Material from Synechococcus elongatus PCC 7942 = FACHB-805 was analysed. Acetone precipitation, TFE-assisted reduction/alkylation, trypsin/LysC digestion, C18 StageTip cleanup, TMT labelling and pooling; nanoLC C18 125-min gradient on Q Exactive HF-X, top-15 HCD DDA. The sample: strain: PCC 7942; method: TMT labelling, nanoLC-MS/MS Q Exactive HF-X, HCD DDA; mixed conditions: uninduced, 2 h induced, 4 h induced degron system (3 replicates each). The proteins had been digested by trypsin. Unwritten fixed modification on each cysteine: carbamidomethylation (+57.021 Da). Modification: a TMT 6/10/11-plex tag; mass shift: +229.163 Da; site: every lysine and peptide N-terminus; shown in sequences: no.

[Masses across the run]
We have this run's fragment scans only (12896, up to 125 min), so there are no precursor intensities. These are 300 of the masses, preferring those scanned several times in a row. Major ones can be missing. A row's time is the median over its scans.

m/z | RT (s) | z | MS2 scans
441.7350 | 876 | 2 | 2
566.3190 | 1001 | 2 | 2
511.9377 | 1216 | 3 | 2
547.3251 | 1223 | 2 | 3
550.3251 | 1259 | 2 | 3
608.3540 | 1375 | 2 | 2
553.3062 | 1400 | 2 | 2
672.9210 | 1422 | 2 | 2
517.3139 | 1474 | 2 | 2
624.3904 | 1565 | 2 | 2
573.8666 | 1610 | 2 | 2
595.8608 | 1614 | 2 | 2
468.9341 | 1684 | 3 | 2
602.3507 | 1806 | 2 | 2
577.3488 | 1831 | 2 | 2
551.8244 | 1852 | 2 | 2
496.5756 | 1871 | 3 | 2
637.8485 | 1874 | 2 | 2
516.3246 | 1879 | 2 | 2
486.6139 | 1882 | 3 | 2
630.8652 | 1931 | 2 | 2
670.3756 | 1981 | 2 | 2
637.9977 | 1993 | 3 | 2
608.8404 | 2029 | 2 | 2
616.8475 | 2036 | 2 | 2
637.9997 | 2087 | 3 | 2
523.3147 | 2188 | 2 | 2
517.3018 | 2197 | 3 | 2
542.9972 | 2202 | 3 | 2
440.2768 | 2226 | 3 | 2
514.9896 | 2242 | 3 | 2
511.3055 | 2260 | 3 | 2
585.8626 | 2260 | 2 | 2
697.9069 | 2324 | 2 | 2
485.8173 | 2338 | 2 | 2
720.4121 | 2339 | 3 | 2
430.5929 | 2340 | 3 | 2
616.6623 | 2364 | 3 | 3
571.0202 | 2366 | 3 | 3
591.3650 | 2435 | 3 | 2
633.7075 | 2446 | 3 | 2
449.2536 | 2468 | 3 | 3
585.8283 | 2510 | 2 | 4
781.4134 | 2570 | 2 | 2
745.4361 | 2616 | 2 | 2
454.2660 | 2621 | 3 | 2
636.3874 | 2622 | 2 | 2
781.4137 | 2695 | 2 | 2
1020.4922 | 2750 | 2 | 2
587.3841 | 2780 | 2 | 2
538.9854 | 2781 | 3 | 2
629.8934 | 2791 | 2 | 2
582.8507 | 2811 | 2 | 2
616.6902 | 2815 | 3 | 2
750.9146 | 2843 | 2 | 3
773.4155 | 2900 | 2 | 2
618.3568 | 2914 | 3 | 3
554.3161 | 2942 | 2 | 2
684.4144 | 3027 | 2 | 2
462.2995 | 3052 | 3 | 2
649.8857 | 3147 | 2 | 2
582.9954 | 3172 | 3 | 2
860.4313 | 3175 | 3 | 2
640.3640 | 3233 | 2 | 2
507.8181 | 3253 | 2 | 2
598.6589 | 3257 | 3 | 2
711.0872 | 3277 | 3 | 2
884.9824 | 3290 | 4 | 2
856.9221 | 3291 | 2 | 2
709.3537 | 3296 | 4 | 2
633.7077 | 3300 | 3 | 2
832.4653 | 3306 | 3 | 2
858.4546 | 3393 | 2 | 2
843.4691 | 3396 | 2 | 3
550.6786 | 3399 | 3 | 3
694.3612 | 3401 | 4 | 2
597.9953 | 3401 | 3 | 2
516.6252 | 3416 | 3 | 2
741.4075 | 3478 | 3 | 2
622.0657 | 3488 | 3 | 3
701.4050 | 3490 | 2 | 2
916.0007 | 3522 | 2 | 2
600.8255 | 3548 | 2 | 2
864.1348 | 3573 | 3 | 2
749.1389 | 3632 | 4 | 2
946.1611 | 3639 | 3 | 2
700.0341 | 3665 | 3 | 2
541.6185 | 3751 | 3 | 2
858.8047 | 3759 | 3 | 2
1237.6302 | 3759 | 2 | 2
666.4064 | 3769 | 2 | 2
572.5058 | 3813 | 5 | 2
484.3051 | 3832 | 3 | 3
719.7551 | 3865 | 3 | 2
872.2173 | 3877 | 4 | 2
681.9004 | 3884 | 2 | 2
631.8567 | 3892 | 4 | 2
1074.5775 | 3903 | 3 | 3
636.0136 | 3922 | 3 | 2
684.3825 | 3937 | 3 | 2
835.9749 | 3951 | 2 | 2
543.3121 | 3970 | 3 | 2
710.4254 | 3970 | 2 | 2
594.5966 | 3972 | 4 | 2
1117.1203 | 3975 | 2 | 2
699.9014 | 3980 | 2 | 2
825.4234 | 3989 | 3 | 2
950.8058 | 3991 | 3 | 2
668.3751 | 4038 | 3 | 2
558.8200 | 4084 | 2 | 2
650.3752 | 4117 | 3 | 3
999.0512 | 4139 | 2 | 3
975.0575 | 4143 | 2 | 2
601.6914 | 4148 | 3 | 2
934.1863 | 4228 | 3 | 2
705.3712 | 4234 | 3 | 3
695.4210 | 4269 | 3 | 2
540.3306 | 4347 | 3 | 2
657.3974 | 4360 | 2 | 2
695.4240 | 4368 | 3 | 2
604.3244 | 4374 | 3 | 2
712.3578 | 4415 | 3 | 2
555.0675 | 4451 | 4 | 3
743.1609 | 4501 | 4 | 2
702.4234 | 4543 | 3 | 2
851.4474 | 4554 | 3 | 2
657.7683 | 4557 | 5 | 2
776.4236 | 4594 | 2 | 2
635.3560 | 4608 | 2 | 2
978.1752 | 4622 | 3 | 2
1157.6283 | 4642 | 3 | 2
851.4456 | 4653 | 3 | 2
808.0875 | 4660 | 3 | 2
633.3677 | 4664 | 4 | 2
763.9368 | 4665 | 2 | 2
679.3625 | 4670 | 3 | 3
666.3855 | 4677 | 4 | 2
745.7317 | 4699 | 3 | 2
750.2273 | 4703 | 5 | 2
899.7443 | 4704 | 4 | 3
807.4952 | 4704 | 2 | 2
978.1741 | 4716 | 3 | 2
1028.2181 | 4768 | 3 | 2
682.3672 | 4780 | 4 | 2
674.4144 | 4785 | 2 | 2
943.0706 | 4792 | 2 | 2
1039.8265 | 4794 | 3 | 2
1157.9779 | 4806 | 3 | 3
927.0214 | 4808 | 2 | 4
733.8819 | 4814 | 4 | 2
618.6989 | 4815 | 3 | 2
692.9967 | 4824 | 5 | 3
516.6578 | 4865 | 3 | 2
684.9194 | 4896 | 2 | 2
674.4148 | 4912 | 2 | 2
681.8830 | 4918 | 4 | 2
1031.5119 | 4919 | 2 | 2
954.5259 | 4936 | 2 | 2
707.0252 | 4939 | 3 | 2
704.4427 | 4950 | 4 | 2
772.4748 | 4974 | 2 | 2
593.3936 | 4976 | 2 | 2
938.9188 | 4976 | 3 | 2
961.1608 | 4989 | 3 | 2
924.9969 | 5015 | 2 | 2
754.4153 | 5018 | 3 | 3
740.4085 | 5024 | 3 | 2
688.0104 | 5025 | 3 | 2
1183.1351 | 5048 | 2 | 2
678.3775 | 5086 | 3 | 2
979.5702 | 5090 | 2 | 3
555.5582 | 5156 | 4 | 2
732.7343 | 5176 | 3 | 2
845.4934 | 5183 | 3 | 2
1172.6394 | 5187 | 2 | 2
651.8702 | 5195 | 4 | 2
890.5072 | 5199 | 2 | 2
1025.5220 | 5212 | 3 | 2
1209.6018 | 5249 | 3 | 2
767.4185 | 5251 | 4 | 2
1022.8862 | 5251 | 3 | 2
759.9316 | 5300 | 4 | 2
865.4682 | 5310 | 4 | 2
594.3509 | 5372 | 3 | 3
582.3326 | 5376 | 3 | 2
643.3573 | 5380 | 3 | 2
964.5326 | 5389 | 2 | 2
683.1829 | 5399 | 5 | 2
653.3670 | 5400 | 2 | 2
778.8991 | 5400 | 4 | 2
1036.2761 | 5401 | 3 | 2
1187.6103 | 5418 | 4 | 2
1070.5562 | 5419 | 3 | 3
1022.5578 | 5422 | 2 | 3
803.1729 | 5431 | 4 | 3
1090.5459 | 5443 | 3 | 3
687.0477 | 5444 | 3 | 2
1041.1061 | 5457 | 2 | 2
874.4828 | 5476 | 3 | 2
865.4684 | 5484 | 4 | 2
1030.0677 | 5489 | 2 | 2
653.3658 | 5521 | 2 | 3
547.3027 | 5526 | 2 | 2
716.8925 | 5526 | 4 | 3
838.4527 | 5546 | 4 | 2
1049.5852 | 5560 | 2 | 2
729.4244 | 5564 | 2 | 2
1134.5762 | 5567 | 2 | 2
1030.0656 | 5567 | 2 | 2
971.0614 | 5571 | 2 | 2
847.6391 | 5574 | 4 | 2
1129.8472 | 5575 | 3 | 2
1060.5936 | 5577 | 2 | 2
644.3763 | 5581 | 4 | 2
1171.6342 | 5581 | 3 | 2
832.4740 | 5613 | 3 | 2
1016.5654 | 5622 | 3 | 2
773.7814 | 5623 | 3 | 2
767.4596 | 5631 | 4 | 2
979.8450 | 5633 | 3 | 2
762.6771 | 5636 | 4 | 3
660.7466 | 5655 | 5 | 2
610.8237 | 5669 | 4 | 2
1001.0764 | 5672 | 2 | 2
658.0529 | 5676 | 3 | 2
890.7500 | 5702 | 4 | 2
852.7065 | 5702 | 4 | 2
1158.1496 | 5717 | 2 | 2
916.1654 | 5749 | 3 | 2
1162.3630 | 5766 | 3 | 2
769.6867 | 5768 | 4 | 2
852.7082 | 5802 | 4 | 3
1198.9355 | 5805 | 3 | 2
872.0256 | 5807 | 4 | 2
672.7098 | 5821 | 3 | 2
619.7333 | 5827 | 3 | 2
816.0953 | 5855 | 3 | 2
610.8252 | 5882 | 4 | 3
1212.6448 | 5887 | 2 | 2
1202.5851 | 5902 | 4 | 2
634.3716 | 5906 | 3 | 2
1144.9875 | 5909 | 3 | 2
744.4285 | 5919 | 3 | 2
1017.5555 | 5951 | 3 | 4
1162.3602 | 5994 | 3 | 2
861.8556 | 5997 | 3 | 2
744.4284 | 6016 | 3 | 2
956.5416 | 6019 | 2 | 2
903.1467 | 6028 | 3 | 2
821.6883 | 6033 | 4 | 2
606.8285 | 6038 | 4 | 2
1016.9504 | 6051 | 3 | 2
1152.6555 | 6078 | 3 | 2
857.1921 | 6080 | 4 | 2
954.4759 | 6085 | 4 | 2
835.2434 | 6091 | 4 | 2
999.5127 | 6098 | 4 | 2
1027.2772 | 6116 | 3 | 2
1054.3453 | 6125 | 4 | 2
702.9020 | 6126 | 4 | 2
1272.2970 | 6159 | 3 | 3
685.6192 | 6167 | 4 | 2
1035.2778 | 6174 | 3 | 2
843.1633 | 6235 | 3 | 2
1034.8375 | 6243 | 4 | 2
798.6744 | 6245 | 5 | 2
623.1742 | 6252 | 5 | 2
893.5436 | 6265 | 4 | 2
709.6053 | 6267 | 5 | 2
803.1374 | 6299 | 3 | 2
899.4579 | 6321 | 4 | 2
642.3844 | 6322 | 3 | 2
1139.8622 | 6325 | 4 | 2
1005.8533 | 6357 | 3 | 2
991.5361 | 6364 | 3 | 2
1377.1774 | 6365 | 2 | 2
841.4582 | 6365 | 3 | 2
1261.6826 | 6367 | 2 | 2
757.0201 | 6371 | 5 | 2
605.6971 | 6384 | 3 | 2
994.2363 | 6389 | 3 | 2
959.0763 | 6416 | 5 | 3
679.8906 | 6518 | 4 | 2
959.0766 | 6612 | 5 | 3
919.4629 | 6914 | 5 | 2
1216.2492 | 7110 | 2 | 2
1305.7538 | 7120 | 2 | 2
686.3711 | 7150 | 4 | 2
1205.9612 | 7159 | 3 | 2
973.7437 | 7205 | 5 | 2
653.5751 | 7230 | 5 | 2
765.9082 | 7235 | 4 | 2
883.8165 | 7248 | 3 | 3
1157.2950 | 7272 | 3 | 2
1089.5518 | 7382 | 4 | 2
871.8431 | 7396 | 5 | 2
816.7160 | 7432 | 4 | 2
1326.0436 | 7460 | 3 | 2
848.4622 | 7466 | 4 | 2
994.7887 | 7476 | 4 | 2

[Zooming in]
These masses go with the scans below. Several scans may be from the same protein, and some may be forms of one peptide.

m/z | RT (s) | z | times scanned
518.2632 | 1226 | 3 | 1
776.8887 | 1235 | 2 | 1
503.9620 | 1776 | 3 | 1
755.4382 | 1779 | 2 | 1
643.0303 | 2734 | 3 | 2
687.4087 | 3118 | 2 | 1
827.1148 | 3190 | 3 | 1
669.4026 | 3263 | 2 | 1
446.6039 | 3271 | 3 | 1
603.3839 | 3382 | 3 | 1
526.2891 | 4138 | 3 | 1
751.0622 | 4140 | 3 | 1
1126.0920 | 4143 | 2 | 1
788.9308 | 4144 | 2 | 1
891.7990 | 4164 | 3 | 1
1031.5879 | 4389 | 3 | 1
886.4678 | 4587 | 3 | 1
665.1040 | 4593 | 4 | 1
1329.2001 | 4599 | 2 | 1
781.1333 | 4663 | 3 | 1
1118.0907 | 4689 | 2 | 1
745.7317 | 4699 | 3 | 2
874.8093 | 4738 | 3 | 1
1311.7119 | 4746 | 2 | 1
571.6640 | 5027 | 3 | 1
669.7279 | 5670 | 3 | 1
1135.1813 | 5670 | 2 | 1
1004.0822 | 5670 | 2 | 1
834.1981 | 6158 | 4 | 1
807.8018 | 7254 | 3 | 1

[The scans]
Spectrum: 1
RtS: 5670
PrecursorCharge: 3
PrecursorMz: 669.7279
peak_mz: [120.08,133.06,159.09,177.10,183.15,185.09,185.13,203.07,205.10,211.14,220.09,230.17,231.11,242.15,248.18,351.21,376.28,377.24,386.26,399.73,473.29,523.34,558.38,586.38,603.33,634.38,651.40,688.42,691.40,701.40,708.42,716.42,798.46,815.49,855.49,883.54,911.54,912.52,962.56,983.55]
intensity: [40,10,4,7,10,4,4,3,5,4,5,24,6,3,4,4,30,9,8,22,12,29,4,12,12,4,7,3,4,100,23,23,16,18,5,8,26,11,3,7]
What each peak is:
376.28,y1
523.34,y2
651.40,y3
708.42,y4
855.49,y5
912.52,y6
983.55,y7
386.26,b2
473.29,b3
586.38,b4
701.40,b5
798.46,b6
911.54,b7
634.38,y3-NH3
691.40,y4-NH3
558.38,a4
883.54,a7
177.10,internal GF-CO
183.15,internal PI-CO
185.13,internal LA
205.10,internal GF
211.14,internal PI
242.15,internal LAG
120.08,Imm-F
230.17,tag ion
Peptide: GVSLDPILAGFGQFK, 99%
From: Iron deficiency-induced protein A (idiA, Q31L64)
Likely also present: FPELVFTGSN, 2+, precursor 670.36. Ions: y1 133.06, y2 220.09, b3 603.33, b4 716.42, b5 815.49, b6 962.56

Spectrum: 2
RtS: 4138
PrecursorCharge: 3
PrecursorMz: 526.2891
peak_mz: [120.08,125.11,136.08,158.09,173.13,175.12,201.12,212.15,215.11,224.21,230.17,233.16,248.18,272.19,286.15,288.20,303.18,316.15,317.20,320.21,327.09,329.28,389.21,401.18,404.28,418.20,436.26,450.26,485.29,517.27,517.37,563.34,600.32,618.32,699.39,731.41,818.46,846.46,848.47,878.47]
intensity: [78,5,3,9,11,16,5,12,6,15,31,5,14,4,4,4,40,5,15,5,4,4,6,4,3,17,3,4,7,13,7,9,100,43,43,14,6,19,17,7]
What each peak is:
175.12,y1
303.18,y3
418.20,y4
517.27,y5
618.32,y6
731.41,y7
878.47,y8
317.20,b1
485.29,b3
600.32,b4
699.39,b5
846.46,b6
158.09,y1-NH3
215.11,y2-NH3
286.15,y3-NH3
401.18,y4-NH3
818.46,a6
173.13,internal TV-CO
201.12,internal TV
316.15,internal TVD
120.08,Imm-F
230.17,tag ion
Peptide: SPADVFITVDAGR, 99%
From: Iron deficiency-induced protein A (idiA, Q31L64)

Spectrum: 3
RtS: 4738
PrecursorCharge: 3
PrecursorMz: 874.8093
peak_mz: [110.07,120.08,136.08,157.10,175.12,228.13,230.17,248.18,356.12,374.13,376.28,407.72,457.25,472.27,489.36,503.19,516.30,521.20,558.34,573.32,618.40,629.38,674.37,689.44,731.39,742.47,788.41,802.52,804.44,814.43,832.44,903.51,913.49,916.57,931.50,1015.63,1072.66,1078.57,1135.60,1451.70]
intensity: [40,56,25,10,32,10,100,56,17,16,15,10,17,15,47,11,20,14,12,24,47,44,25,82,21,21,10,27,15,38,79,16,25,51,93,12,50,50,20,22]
What each peak is:
489.36,y2
618.40,y3
689.44,y4
802.52,y5
916.57,y6
1015.63,y7
1072.66,y8
472.27,b2
573.32,b3
674.37,b4
731.39,b5
832.44,b6
931.50,b7
1078.57,b8
1135.60,b9
1451.70,b13
814.43,b6-H2O
913.49,b7-H2O
804.44,a6
903.51,a7
157.10,internal VG
228.13,internal NL
558.34,internal AEK
120.08,Imm-F
230.17,tag ion
Peptide: NQTTGTVFGGGSDVGVNLAEKL, 99%
From: Phosphate-binding protein (Synpcc7942_2444, Q31KE5)

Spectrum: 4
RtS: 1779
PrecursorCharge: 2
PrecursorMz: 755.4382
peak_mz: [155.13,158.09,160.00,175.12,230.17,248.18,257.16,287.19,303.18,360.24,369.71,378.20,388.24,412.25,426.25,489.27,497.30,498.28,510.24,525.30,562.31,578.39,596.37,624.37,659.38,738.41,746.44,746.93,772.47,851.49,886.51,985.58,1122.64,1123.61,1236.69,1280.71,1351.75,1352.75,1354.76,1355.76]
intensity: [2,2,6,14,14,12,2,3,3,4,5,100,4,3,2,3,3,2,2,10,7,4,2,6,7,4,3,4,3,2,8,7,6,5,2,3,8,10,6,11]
What each peak is:
175.12,y1
659.38,y7
772.47,y8
886.51,y9
985.58,y10
1122.64,y11
287.19,b1
388.24,b2
525.30,b3
624.37,b4
738.41,b5
851.49,b6
426.25,b6++
498.28,b8++
1123.61,b10
562.31,b10++
1236.69,b11
158.09,y1-NH3
257.16,y2-NH3
489.27,b8-H2O++
360.24,a2
497.30,a3
596.37,a4
746.44,parent-H2O++
230.17,tag ion
746.93,parent-H2O++ 13C
Peptide: GTHVNISGAGIVR, 99%
From: Iron deficiency-induced protein A (idiA, Q31L64)

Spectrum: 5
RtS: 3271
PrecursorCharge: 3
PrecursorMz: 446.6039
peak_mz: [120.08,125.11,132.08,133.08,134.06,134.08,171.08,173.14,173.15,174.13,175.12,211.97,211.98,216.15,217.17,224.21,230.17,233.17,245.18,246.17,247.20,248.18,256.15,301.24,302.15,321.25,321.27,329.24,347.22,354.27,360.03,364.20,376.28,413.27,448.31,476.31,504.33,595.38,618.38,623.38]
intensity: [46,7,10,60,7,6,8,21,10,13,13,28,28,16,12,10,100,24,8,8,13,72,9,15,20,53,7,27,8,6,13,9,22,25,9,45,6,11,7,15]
What each peak is:
376.28,y1
504.33,y2
618.38,y3
329.24,b1
476.31,b2
623.38,b3
301.24,a1
448.31,a2
595.38,a3
120.08,Imm-F
230.17,tag ion
Peptide: VFFPNQK, 99%
From: Iron deficiency-induced protein A (idiA, Q31L64)

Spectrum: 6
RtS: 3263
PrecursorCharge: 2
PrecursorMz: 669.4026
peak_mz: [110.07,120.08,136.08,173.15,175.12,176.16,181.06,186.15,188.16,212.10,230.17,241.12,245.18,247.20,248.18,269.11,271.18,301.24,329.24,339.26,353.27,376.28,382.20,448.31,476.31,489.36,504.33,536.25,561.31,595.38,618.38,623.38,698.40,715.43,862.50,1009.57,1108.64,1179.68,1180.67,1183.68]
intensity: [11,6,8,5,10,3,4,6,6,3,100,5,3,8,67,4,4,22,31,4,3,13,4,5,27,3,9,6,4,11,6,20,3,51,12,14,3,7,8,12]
Same neutral mass as scan 5, at another charge and at about the same time. The peaks in common include that scan's b1, b2, b3, y1, y2 and y3.
What each peak is:
376.28,y1
504.33,y2
618.38,y3
715.43,y4
862.50,y5
1009.57,y6
329.24,b1
476.31,b2
623.38,b3
698.40,y4-NH3
301.24,a1
448.31,a2
595.38,a3
212.10,internal PN
120.08,Imm-F
230.17,tag ion
Peptide: VFFPNQK, 99%
From: Iron deficiency-induced protein A (idiA, Q31L64)

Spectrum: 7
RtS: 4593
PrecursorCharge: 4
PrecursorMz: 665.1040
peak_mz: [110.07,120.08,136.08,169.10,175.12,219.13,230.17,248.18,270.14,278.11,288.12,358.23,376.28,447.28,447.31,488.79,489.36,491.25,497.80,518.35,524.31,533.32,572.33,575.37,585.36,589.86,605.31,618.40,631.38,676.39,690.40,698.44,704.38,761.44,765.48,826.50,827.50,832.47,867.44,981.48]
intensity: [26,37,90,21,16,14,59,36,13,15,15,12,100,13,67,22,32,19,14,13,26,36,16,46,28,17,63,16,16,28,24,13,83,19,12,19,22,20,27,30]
What each peak is:
376.28,y1
447.31,y2
518.35,y3
575.37,y4
690.40,y5
761.44,y6
832.47,y7
605.31,b4
704.38,b5
867.44,b6
981.48,b7
676.39,a5
278.11,internal YN
288.12,internal TGE
136.08,Imm-Y
230.17,tag ion
Peptide: SSSNVYNLSLTGEMIAADGAAK, 99%
From: Iron deficiency-induced protein A (idiA, Q31L64)
Likely also present: QLNLQVGDEFEIK, 3+, precursor 664.38. Ions: y2 489.36, b3 585.36, y3 618.40, b4 698.44, b5 826.50

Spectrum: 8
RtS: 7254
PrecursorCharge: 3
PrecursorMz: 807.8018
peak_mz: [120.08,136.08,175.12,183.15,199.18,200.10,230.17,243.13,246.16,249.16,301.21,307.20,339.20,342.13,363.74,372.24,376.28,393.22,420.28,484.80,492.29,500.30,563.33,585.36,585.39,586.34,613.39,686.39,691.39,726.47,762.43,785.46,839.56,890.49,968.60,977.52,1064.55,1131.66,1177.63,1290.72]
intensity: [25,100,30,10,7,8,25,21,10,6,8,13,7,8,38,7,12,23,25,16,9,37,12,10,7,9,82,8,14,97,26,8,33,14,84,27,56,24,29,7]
What each peak is:
175.12,y1
246.16,y2
393.22,y3
492.29,y4
563.33,y5
691.39,y6
762.43,y7
890.49,y8
977.52,y9
1064.55,y10
1177.63,y11
1290.72,y12
301.21,b1
372.24,b2
500.30,b3
613.39,b4
726.47,b5
839.56,b6
968.60,b7
1131.66,b8
585.39,a4
200.10,internal AQ
243.13,internal LE
120.08,Imm-F
136.08,Imm-Y
230.17,tag ion
Peptide: AAQLLLEYLLSSQAQAVFAR, 90%
From: Iron deficiency-induced protein A (idiA, Q31L64)

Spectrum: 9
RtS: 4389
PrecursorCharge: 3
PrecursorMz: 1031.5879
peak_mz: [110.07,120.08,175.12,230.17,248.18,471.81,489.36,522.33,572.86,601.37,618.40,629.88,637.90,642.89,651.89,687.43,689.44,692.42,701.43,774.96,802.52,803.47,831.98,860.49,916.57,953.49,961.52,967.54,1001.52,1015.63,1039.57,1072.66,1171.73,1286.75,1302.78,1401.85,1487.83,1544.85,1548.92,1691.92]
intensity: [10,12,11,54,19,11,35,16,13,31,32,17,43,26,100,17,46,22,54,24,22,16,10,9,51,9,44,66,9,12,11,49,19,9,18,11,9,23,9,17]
Against scan 3, this peptide measures about 470.34 Da heavier. Recurring here: scan 3's y2, y3, y4, y5, y6, y7 and y8. Moved by the same mass: that scan's b6 to 1302.78 (b8 here), b7 to 1401.85 (b9 here), b8 to 1548.92 (b10 here).
What each peak is:
489.36,y2
618.40,y3
689.44,y4
802.52,y5
916.57,y6
1015.63,y7
1072.66,y8
1171.73,y9
1286.75,y10
1487.83,y13
1544.85,y14
1691.92,y15
471.81,b4++
522.33,b5++
572.86,b6++
601.37,b7++
1302.78,b8
651.89,b8++
1401.85,b9
701.43,b9++
1548.92,b10
774.96,b10++
803.47,b11++
831.98,b12++
860.49,b13++
961.52,b15++
1039.57,b17++
642.89,b8-H2O++
692.42,b9-H2O++
120.08,Imm-F
230.17,tag ion
Peptide: LKNQTTGTVFGGGSDVGVNLAEKL, 99%
From: Phosphate-binding protein (Synpcc7942_2444, Q31KE5)

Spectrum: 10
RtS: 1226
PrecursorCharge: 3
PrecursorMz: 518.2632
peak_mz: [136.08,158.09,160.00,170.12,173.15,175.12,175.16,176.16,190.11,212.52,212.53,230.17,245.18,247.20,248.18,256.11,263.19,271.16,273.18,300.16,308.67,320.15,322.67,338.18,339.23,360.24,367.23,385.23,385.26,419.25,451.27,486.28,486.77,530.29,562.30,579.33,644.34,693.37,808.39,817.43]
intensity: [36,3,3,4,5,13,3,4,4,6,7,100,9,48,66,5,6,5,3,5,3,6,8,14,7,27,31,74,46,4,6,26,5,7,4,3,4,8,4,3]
What each peak is:
175.12,y1
338.18,y2
451.27,y3
579.33,y4
693.37,y5
808.39,y6
367.23,b1
530.29,b2
644.34,b3
322.67,b3++
158.09,y1-NH3
562.30,y4-NH3
339.23,a1
136.08,Imm-Y
230.17,tag ion
Peptide: HYNTDNQIYR, 99%
From: Iron deficiency-induced protein A (idiA, Q31L64)

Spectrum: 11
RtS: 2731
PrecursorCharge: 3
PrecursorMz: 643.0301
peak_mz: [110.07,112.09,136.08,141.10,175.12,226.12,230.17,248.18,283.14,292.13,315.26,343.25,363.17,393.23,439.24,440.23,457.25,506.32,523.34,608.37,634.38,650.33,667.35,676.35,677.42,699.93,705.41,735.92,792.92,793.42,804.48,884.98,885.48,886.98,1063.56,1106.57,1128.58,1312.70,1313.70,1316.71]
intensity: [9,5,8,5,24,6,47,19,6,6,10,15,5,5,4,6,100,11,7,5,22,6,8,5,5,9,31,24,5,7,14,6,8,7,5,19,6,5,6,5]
What each peak is:
175.12,y1
457.25,y4
792.92,y14++
343.25,b1
506.32,b2
634.38,b3
705.41,b4
804.48,b5
735.92,b11++
439.24,y4-H2O
440.23,y4-NH3
1106.57,y10-NH3
315.26,a1
677.42,a4
226.12,internal PQ
283.14,internal PAN
292.13,internal YQ
363.17,internal YQA
667.35,internal PANLRD
112.09,Imm-R-NH3
136.08,Imm-Y
230.17,tag ion
793.42,y14++ 13C
Peptide: LYQAVPANLRDPQGR, 99%
From: Iron deficiency-induced protein A (idiA, Q31L64)

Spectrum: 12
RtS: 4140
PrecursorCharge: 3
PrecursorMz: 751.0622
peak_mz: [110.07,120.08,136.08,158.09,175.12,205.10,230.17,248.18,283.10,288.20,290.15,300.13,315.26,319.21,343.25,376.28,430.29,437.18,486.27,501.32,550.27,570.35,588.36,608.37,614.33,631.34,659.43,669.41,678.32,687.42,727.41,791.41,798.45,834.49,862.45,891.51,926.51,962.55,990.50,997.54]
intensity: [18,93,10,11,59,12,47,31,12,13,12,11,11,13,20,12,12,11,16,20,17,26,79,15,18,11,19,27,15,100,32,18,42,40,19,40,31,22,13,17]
What each peak is:
175.12,y1
290.15,y2
437.18,y3
550.27,y4
678.32,y5
791.41,y6
862.45,y7
990.50,y8
343.25,b1
430.29,b2
501.32,b3
588.36,b4
687.42,b5
834.49,b6
891.51,b7
962.55,b8
158.09,y1-NH3
486.27,y4-CH4SO
614.33,y5-CH4SO
727.41,y6-CH4SO
798.45,y7-CH4SO
926.51,y8-CH4SO
997.54,y9-CH4SO
570.35,b4-H2O
669.41,b5-H2O
315.26,a1
659.43,a5
205.10,internal FG
300.13,internal ANN
120.08,Imm-F
230.17,tag ion
Peptide: ISASVFGANNAQALQLM[+15.9949]DR, 99%
From: Iron deficiency-induced protein A (idiA, Q31L64)

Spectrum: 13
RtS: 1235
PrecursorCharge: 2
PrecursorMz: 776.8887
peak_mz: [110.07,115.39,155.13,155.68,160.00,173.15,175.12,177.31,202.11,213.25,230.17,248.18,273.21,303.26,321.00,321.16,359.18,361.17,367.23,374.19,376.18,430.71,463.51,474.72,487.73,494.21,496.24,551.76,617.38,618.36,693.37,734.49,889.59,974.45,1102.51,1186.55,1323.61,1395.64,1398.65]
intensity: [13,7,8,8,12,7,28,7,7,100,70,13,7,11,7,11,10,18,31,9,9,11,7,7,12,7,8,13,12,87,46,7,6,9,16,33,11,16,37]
Same neutral mass as scan 10, in a different charge state and at about the same time. Recurring here: that scan's b1, y1 and y5.
What each peak is:
175.12,y1
693.37,y5
1186.55,y9
367.23,b1
430.71,b5++
974.45,b6
487.73,b6++
1102.51,b7
551.76,b7++
321.16,y2-NH3
110.07,Imm-H
230.17,tag ion
Peptide: HYNTDNQIYR, 99%
From: Iron deficiency-induced protein A (idiA, Q31L64)

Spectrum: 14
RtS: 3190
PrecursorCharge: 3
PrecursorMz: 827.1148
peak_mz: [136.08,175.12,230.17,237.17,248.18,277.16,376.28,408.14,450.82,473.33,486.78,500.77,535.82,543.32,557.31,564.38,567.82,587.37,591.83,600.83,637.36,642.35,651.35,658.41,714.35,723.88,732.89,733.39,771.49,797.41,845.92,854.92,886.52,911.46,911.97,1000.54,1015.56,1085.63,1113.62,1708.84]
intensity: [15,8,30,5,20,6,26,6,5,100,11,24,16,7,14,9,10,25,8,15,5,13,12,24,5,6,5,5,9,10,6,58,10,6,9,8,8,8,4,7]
What each peak is:
376.28,y1
473.33,y2
237.17,y2++
587.37,y3
658.41,y4
771.49,y5
886.52,y6
1015.56,y7
1000.54,b7
500.77,b7++
1113.62,b8
557.31,b8++
600.83,b9++
651.35,b10++
732.89,b11++
797.41,b12++
1708.84,b13
854.92,b13++
911.46,b14++
591.83,b9-H2O++
642.35,b10-H2O++
723.88,b11-H2O++
845.92,b13-H2O++
1085.63,a8
408.14,internal YED
136.08,Imm-Y
230.17,tag ion
733.39,b11++ 13C
911.97,b14++ 13C
Peptide: DRVNASQLSTYEDLANPK, 99%
From: Iron deficiency-induced protein A (idiA, Q31L64)

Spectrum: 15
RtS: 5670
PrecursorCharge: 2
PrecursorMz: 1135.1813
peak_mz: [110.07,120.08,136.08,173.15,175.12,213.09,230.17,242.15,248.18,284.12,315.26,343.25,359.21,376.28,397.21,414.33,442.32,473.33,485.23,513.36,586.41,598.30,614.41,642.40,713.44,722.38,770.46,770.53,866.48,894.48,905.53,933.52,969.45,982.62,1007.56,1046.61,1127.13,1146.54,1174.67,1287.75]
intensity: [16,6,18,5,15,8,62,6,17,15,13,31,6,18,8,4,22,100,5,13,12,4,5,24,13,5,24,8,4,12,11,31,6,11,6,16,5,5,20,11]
What each peak is:
376.28,y1
473.33,y2
586.41,y3
770.53,y5
982.62,y7
343.25,b1
442.32,b2
513.36,b3
642.40,b4
713.44,b5
770.46,b6
933.52,b7
1046.61,b8
1174.67,b9
1287.75,b10
315.26,a1
414.33,a2
614.41,a4
905.53,a7
213.09,internal PD
242.15,internal IQ
284.12,internal PDA
397.21,internal LPDA
136.08,Imm-Y
230.17,tag ion
Peptide: LVAEAGYIQLPDALLPK, 99%
From: Phosphate-binding protein (Synpcc7942_2444, Q31KE5)

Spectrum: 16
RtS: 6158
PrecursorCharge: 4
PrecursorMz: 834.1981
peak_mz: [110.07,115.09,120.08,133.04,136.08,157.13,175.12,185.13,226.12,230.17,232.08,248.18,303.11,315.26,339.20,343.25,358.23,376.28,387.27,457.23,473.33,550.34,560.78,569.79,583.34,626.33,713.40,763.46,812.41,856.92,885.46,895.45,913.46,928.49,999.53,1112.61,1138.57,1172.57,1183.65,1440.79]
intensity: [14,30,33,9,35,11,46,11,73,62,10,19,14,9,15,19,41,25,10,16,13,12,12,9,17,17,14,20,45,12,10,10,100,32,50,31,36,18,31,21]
What each peak is:
175.12,y1
387.27,y3
550.34,y4
713.40,y5
928.49,y7
999.53,y8
1112.61,y9
1183.65,y10
1440.79,y13
358.23,b1
583.34,b3
812.41,b6
913.46,b7
1138.57,b9
895.45,b7-H2O
885.46,a7
157.13,internal LA-CO
185.13,internal LA
226.12,internal PQ
232.08,internal AC
303.11,internal ACA
339.20,internal PQI
133.04,Imm-C(cam)
136.08,Imm-Y
230.17,tag ion
Peptide: QPQGGDTPQILACAAGVGSLAIANTYYLVR, 90%
From: Iron deficiency-induced protein A (idiA, Q31L64)

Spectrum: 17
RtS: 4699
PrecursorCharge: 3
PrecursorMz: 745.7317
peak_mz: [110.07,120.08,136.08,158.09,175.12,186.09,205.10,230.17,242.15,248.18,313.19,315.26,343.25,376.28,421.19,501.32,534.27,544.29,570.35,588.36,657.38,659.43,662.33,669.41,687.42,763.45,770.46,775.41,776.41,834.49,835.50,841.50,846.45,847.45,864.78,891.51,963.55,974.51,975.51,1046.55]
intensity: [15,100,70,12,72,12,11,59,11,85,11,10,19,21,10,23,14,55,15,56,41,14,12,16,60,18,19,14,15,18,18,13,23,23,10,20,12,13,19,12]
Relative to scan 12, the neutral mass is about 15.99 Da lighter. Shared peaks include scan 12's b1, b3, b4, b5, b6, b7 and y1. Shifted by that mass: scan 12's y3 to 421.19, y4 to 534.27, y5 to 662.33, y6 to 775.41, y7 to 846.45.
What each peak is:
175.12,y1
421.19,y3
534.27,y4
662.33,y5
775.41,y6
846.45,y7
974.51,y8
343.25,b1
501.32,b3
588.36,b4
687.42,b5
834.49,b6
891.51,b7
158.09,y1-NH3
570.35,b4-H2O
669.41,b5-H2O
315.26,a1
659.43,a5
186.09,internal AN
205.10,internal FG
242.15,internal LQ
313.19,internal QAL
120.08,Imm-F
230.17,tag ion
835.50,b6 13C
847.45,y7 13C
Peptide: ISASVFGANNAQALQLMDR, 99%
From: Iron deficiency-induced protein A (idiA, Q31L64)

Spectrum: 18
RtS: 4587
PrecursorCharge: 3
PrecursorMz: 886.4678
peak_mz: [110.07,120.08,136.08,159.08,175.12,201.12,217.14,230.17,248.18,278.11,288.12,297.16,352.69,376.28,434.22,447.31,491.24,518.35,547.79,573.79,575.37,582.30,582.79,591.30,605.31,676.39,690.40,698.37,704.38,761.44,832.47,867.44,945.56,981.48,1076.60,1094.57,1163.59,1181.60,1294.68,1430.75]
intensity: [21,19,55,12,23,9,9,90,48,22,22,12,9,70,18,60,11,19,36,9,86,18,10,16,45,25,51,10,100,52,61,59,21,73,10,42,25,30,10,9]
Same neutral mass as scan 7, at another charge and at about the same time. Recurring here: scan 7's b7, y1, y2, y3, y4, y5, y6 and y7.
What each peak is:
376.28,y1
447.31,y2
518.35,y3
575.37,y4
690.40,y5
761.44,y6
832.47,y7
945.56,y8
1076.60,y9
605.31,b4
704.38,b5
867.44,b6
981.48,b7
1094.57,b8
1181.60,b9
1294.68,b10
1163.59,b9-H2O
676.39,a5
159.08,internal TG
201.12,internal LS
278.11,internal YN
288.12,internal TGE
136.08,Imm-Y
230.17,tag ion
Peptide: SSSNVYNLSLTGEMIAADGAAK, 99%
From: Iron deficiency-induced protein A (idiA, Q31L64)

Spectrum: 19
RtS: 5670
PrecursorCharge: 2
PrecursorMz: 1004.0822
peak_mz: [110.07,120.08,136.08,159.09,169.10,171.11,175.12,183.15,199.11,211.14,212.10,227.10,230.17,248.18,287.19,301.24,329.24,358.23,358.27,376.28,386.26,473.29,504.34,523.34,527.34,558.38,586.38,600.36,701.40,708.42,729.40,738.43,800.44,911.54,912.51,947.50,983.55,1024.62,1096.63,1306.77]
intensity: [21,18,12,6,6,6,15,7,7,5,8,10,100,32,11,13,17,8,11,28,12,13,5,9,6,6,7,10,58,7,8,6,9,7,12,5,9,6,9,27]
Same neutral mass as scan 1, at another charge and at about the same time. The peaks in common include scan 1's b4, b5, b7, y1, y2, y4, y6 and y7.
What each peak is:
376.28,y1
523.34,y2
708.42,y4
912.51,y6
983.55,y7
1096.63,y8
1306.77,y10
287.19,b1
386.26,b2
473.29,b3
586.38,b4
701.40,b5
911.54,b7
1024.62,b8
358.27,a2
558.38,a4
183.15,internal PI-CO
211.14,internal PI
120.08,Imm-F
230.17,tag ion
Peptide: GVSLDPILAGFGQFK, 99%
From: Iron deficiency-induced protein A (idiA, Q31L64)

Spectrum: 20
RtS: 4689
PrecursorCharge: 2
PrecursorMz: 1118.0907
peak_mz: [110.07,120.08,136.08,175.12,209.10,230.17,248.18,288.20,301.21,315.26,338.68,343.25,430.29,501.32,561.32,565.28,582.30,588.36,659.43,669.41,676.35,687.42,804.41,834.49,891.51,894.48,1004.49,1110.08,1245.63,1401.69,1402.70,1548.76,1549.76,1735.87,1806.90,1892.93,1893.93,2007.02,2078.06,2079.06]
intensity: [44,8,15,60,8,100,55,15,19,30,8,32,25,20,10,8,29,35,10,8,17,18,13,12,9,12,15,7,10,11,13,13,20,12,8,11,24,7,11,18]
Same neutral mass as scan 17, at another charge and at about the same time. The peaks in common include scan 17's b1, b3, b4, b5, b6, b7 and y1.
What each peak is:
175.12,y1
1401.69,y13
1548.76,y14
1892.93,y18
343.25,b1
430.29,b2
501.32,b3
588.36,b4
687.42,b5
834.49,b6
891.51,b7
669.41,b5-H2O
315.26,a1
659.43,a5
120.08,Imm-F
230.17,tag ion
1402.70,y13 13C
1549.76,y14 13C
1893.93,y18 13C
Peptide: ISASVFGANNAQALQLMDR, 90%
From: Iron deficiency-induced protein A (idiA, Q31L64)

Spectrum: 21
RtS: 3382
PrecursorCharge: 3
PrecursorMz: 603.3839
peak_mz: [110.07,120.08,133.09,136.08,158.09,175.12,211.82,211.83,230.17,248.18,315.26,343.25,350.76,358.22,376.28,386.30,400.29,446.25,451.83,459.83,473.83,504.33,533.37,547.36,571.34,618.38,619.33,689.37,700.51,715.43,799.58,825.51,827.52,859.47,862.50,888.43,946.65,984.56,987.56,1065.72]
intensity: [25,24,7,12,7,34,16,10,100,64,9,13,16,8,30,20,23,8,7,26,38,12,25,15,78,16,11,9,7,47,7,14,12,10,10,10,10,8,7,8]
Compared with scan 6, the neutral mass is about 470.34 Da heavier. The peaks in common include scan 6's y1, y2, y3, y4 and y5. Shifted by that mass: scan 6's b1 to 799.58 (b3 here), b2 to 946.65 (b4 here).
What each peak is:
376.28,y1
504.33,y2
618.38,y3
715.43,y4
358.22,y4++
862.50,y5
343.25,b1
700.51,b2
350.76,b2++
799.58,b3
400.29,b3++
946.65,b4
473.83,b4++
547.36,b5++
315.26,a1
120.08,Imm-F
230.17,tag ion
Peptide: IKVFFPNQK, 99%
From: Iron deficiency-induced protein A (idiA, Q31L64)

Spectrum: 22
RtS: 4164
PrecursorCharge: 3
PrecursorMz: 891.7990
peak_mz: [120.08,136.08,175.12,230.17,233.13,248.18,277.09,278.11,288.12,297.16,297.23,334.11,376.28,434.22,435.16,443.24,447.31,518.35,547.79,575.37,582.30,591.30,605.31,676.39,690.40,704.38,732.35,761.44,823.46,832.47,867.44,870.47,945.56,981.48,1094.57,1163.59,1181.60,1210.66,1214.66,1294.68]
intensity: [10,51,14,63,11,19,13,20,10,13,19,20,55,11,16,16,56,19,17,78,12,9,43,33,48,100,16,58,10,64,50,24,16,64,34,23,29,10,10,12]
Compared with scan 7, the neutral mass is about 15.99 Da heavier. Recurring here: that scan's b7, y1, y2, y3, y4, y5, y6 and y7.
What each peak is:
376.28,y1
447.31,y2
518.35,y3
575.37,y4
690.40,y5
761.44,y6
832.47,y7
945.56,y8
605.31,b4
704.38,b5
867.44,b6
981.48,b7
1094.57,b8
1181.60,b9
1294.68,b10
1214.66,y11-CH4SO
1163.59,b9-H2O
676.39,a5
870.47,parent-CH4SO+++
277.09,internal EM[+15.9949]
278.11,internal YN
288.12,internal TGE
334.11,internal GEM[+15.9949]
435.16,internal TGEM[+15.9949]
136.08,Imm-Y
230.17,tag ion
Peptide: SSSNVYNLSLTGEM[+15.9949]IAADGAAK, 99%
From: Iron deficiency-induced protein A (idiA, Q31L64)

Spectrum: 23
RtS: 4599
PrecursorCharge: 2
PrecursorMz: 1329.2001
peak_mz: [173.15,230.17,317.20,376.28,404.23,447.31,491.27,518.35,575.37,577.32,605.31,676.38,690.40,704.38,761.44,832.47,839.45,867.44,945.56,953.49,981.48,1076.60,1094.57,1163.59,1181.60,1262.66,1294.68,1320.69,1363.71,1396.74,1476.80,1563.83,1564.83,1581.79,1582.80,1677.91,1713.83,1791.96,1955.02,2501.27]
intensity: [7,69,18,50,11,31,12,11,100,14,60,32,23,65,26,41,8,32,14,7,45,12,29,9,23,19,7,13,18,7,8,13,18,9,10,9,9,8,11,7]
Same neutral mass as scan 7, at another charge and at about the same time. Shared peaks include that scan's b7, y1, y2, y3, y4, y5, y6 and y7.
What each peak is:
376.28,y1
447.31,y2
518.35,y3
575.37,y4
690.40,y5
761.44,y6
832.47,y7
945.56,y8
1076.60,y9
1262.66,y11
1363.71,y12
1476.80,y13
1563.83,y14
317.20,b1
404.23,b2
491.27,b3
605.31,b4
704.38,b5
867.44,b6
981.48,b7
1094.57,b8
1181.60,b9
1294.68,b10
1581.79,b13
1163.59,b9-H2O
577.32,a4
676.38,a5
839.45,a6
953.49,a7
1320.69,parent-NH3++
230.17,tag ion
1564.83,y14 13C
1582.80,b13 13C
Peptide: SSSNVYNLSLTGEMIAADGAAK, 99%
From: Iron deficiency-induced protein A (idiA, Q31L64)

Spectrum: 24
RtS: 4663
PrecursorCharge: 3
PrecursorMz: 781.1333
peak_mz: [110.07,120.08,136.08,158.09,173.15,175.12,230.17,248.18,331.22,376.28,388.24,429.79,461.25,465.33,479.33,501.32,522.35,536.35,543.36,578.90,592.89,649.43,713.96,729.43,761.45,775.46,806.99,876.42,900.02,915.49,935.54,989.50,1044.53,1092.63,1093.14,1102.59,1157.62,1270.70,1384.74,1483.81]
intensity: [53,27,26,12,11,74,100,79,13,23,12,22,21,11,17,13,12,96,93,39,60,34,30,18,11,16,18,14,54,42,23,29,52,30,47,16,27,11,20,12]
What each peak is:
175.12,y1
543.36,y5
729.43,y7
915.49,y9
1044.53,y10
1157.62,y11
1270.70,y12
1384.74,y13
1483.81,y14
331.22,b1
388.24,b2
501.32,b3
429.79,b4++
479.33,b5++
536.35,b6++
592.89,b7++
649.43,b8++
713.96,b9++
806.99,b11++
900.02,b13++
935.54,b14++
158.09,y1-NH3
775.46,parent-NH3+++
230.17,tag ion
Peptide: TGIKVNLIEGEADALLAR, 99%
From: Iron deficiency-induced protein A (idiA, Q31L64)

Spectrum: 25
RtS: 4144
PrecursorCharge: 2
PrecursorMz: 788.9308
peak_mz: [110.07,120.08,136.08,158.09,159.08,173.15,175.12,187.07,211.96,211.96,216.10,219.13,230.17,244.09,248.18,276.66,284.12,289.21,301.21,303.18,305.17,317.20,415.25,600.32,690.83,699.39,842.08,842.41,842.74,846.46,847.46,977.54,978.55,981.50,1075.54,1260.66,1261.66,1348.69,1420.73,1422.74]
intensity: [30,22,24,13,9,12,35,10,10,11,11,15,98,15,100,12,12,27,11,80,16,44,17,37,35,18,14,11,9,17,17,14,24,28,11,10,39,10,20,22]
Same neutral mass as scan 2, in a different charge state and at about the same time. Shared peaks include scan 2's b1, b4, b5, b6, y1 and y3.
What each peak is:
175.12,y1
303.18,y3
977.54,y9
1260.66,y12
317.20,b1
600.32,b4
699.39,b5
846.46,b6
158.09,y1-NH3
1075.54,y10-NH3
289.21,a1
244.09,internal DAG
284.12,internal PAD
120.08,Imm-F
230.17,tag ion
847.46,b6 13C
Peptide: SPADVFITVDAGR, 99%
From: Iron deficiency-induced protein A (idiA, Q31L64)

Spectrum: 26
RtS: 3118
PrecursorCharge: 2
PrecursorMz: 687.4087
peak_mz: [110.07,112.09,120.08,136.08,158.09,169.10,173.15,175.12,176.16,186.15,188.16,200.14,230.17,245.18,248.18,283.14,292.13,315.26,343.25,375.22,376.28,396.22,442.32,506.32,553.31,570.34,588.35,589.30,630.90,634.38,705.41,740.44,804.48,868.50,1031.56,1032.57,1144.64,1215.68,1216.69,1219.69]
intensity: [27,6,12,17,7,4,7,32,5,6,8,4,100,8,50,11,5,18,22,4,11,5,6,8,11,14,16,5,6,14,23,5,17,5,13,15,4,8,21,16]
Compared with scan 11, the neutral mass is about 553.27 Da lighter. The peaks in common include scan 11's b1, b2, b3, b4, b5 and y1.
What each peak is:
175.12,y1
570.34,y5
740.44,y7
868.50,y8
1031.56,y9
343.25,b1
506.32,b2
634.38,b3
705.41,b4
804.48,b5
158.09,y1-NH3
553.31,y5-NH3
315.26,a1
283.14,internal PAN
396.22,internal QAVP
112.09,Imm-R-NH3
136.08,Imm-Y
230.17,tag ion
1032.57,y9 13C
Peptide: LYQAVPANLR, 99%
From: Iron deficiency-induced protein A (idiA, Q31L64)

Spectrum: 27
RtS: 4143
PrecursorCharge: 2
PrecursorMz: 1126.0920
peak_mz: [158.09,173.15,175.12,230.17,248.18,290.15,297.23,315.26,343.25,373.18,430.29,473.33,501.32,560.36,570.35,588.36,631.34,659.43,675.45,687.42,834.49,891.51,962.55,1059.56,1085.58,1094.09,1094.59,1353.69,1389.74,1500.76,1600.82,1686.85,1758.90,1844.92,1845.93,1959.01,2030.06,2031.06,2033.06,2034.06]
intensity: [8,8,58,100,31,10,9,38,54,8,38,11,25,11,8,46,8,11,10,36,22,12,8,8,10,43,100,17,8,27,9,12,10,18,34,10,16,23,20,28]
Same neutral mass as scan 12, at another charge and at about the same time. The peaks in common include scan 12's b3, b4, b5, b6, b7, b8, y1 and y2.
What each peak is:
175.12,y1
290.15,y2
343.25,b1
430.29,b2
501.32,b3
588.36,b4
687.42,b5
834.49,b6
891.51,b7
962.55,b8
1389.74,b12
158.09,y1-NH3
373.18,y3-CH4SO
1353.69,y13-CH4SO
1500.76,y14-CH4SO
1686.85,y16-CH4SO
1844.92,y18-CH4SO
570.35,b4-H2O
315.26,a1
473.33,a3
560.36,a4
659.43,a5
1094.09,parent-CH4SO++
230.17,tag ion
1094.59,parent-CH4SO++ 13C
1845.93,y18-CH4SO 13C
Peptide: ISASVFGANNAQALQLM[+15.9949]DR, 99%
From: Iron deficiency-induced protein A (idiA, Q31L64)

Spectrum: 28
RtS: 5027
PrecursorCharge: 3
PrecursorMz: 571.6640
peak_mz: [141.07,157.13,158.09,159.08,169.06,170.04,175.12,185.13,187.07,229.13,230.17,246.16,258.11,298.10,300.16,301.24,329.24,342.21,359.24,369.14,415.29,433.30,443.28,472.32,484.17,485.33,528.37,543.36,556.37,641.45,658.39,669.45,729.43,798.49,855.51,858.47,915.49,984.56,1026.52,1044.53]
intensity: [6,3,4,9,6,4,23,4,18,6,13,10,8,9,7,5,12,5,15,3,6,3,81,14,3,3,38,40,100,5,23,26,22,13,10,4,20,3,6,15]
Relative to scan 24, this peptide measures about 628.41 Da lighter. The peaks in common include that scan's y1, y5, y7, y9 and y10.
What each peak is:
175.12,y1
246.16,y2
359.24,y3
472.32,y4
543.36,y5
658.39,y6
729.43,y7
858.47,y8
915.49,y9
1044.53,y10
329.24,b1
443.28,b2
556.37,b3
669.45,b4
798.49,b5
855.51,b6
984.56,b7
158.09,y1-NH3
229.13,y2-NH3
342.21,y3-NH3
1026.52,y10-H2O
301.24,a1
415.29,a2
528.37,a3
641.45,a4
157.13,internal AL-CO
159.08,internal EG-CO
169.06,internal EG-H2O
185.13,internal AL
187.07,internal EG
258.11,internal GEA
300.16,internal IEG
230.17,tag ion
Peptide: VNLIEGEADALLAR, 99%
From: Iron deficiency-induced protein A (idiA, Q31L64)

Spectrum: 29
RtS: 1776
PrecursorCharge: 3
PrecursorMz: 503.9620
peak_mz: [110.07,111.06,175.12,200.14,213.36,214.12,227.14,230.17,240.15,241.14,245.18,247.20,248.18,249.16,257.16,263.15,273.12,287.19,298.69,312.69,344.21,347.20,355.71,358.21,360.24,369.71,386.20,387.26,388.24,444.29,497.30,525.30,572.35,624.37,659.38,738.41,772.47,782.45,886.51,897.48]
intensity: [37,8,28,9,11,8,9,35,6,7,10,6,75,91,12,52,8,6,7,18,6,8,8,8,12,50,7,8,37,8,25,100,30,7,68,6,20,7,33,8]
The same neutral mass as scan 4, in a different charge state and at about the same time. Shared peaks include scan 4's b2, b3, b4, b5, y1, y7, y8 and y9.
What each peak is:
175.12,y1
444.29,y4
572.35,y6
659.38,y7
772.47,y8
886.51,y9
287.19,b1
388.24,b2
525.30,b3
263.15,b3++
624.37,b4
312.69,b4++
738.41,b5
369.71,b5++
257.16,y2-NH3
360.24,a2
497.30,a3
214.12,internal VN
273.12,internal SGAG
110.07,Imm-H
230.17,tag ion
Peptide: GTHVNISGAGIVR, 99%
From: Iron deficiency-induced protein A (idiA, Q31L64)

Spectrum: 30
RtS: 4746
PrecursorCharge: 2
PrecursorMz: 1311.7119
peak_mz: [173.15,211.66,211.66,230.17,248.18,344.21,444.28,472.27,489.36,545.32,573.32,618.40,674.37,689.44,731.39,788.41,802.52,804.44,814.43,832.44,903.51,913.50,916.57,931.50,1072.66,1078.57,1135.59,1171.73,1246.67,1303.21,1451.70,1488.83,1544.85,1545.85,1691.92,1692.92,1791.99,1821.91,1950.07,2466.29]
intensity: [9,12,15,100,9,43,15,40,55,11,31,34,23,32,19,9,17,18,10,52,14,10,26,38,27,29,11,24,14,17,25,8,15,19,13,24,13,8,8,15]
Same neutral mass as scan 3, at another charge and at about the same time. The peaks in common include that scan's b9, b13, y2, y3, y4, y5, y6 and y8.
What each peak is:
489.36,y2
618.40,y3
689.44,y4
802.52,y5
916.57,y6
1072.66,y8
1171.73,y9
1544.85,y14
1691.92,y15
344.21,b1
472.27,b2
573.32,b3
674.37,b4
731.39,b5
832.44,b6
931.50,b7
1078.57,b8
1135.59,b9
1451.70,b13
814.43,b6-H2O
913.50,b7-H2O
444.28,a2
545.32,a3
804.44,a6
903.51,a7
1303.21,parent-NH3++
230.17,tag ion
1545.85,y14 13C
1692.92,y15 13C
Peptide: NQTTGTVFGGGSDVGVNLAEKL, 99%
From: Phosphate-binding protein (Synpcc7942_2444, Q31KE5)

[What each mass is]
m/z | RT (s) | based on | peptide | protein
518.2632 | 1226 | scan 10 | HYNTDNQIYR | idiA
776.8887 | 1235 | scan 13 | HYNTDNQIYR | idiA
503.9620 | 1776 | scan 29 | GTHVNISGAGIVR | idiA
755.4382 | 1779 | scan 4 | GTHVNISGAGIVR | idiA
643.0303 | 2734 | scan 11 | LYQAVPANLRDPQGR | idiA
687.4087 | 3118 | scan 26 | LYQAVPANLR | idiA
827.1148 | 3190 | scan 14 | DRVNASQLSTYEDLANPK | idiA
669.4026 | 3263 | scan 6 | VFFPNQK | idiA
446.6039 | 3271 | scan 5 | VFFPNQK | idiA
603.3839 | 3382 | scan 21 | IKVFFPNQK | idiA
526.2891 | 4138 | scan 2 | SPADVFITVDAGR | idiA
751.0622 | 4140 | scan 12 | ISASVFGANNAQALQLM[+15.9949]DR | idiA
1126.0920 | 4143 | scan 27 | ISASVFGANNAQALQLM[+15.9949]DR | idiA
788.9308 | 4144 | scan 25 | SPADVFITVDAGR | idiA
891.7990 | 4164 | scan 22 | SSSNVYNLSLTGEM[+15.9949]IAADGAAK | idiA
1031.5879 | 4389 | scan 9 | LKNQTTGTVFGGGSDVGVNLAEKL | Phosphate-binding protein (Q31KE5)
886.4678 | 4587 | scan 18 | SSSNVYNLSLTGEMIAADGAAK | idiA
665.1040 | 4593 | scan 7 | SSSNVYNLSLTGEMIAADGAAK | idiA
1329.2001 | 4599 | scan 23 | SSSNVYNLSLTGEMIAADGAAK | idiA
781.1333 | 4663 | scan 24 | TGIKVNLIEGEADALLAR | idiA
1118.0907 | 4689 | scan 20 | ISASVFGANNAQALQLMDR | idiA
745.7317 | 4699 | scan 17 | ISASVFGANNAQALQLMDR | idiA
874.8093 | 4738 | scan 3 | NQTTGTVFGGGSDVGVNLAEKL | Phosphate-binding protein (Q31KE5)
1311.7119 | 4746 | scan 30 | NQTTGTVFGGGSDVGVNLAEKL | Phosphate-binding protein (Q31KE5)
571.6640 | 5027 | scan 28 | VNLIEGEADALLAR | idiA
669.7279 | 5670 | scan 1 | GVSLDPILAGFGQFK | idiA
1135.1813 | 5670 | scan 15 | LVAEAGYIQLPDALLPK | Phosphate-binding protein (Q31KE5)
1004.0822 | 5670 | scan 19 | GVSLDPILAGFGQFK | idiA
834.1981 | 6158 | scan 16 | QPQGGDTPQILACAAGVGSLAIANTYYLVR | idiA
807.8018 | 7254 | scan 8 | AAQLLLEYLLSSQAQAVFAR | idiA

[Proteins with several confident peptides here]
- Scans 1, 2, 4, 5, 6, 7, 8, 10, 11, 12, 13, 14, 16, 17, 18, 19, 20, 21, 22, 23, 24, 25, 26, 27, 28 and 29: 15 peptides of Iron deficiency-induced protein A (idiA, Q31L64). These scans cover residues 48-57, 63-80, 88-100, 121-135, 151-168, 177-198, 213-242, 258-266, 269-281, 288-307, 317-331 and 335-353 of its 357 residues.
- Scans 3, 9, 15 and 30: 3 peptides of Phosphate-binding protein (Synpcc7942_2444, Q31KE5). These scans cover residues 293-309 and 314-337 of its 337 residues.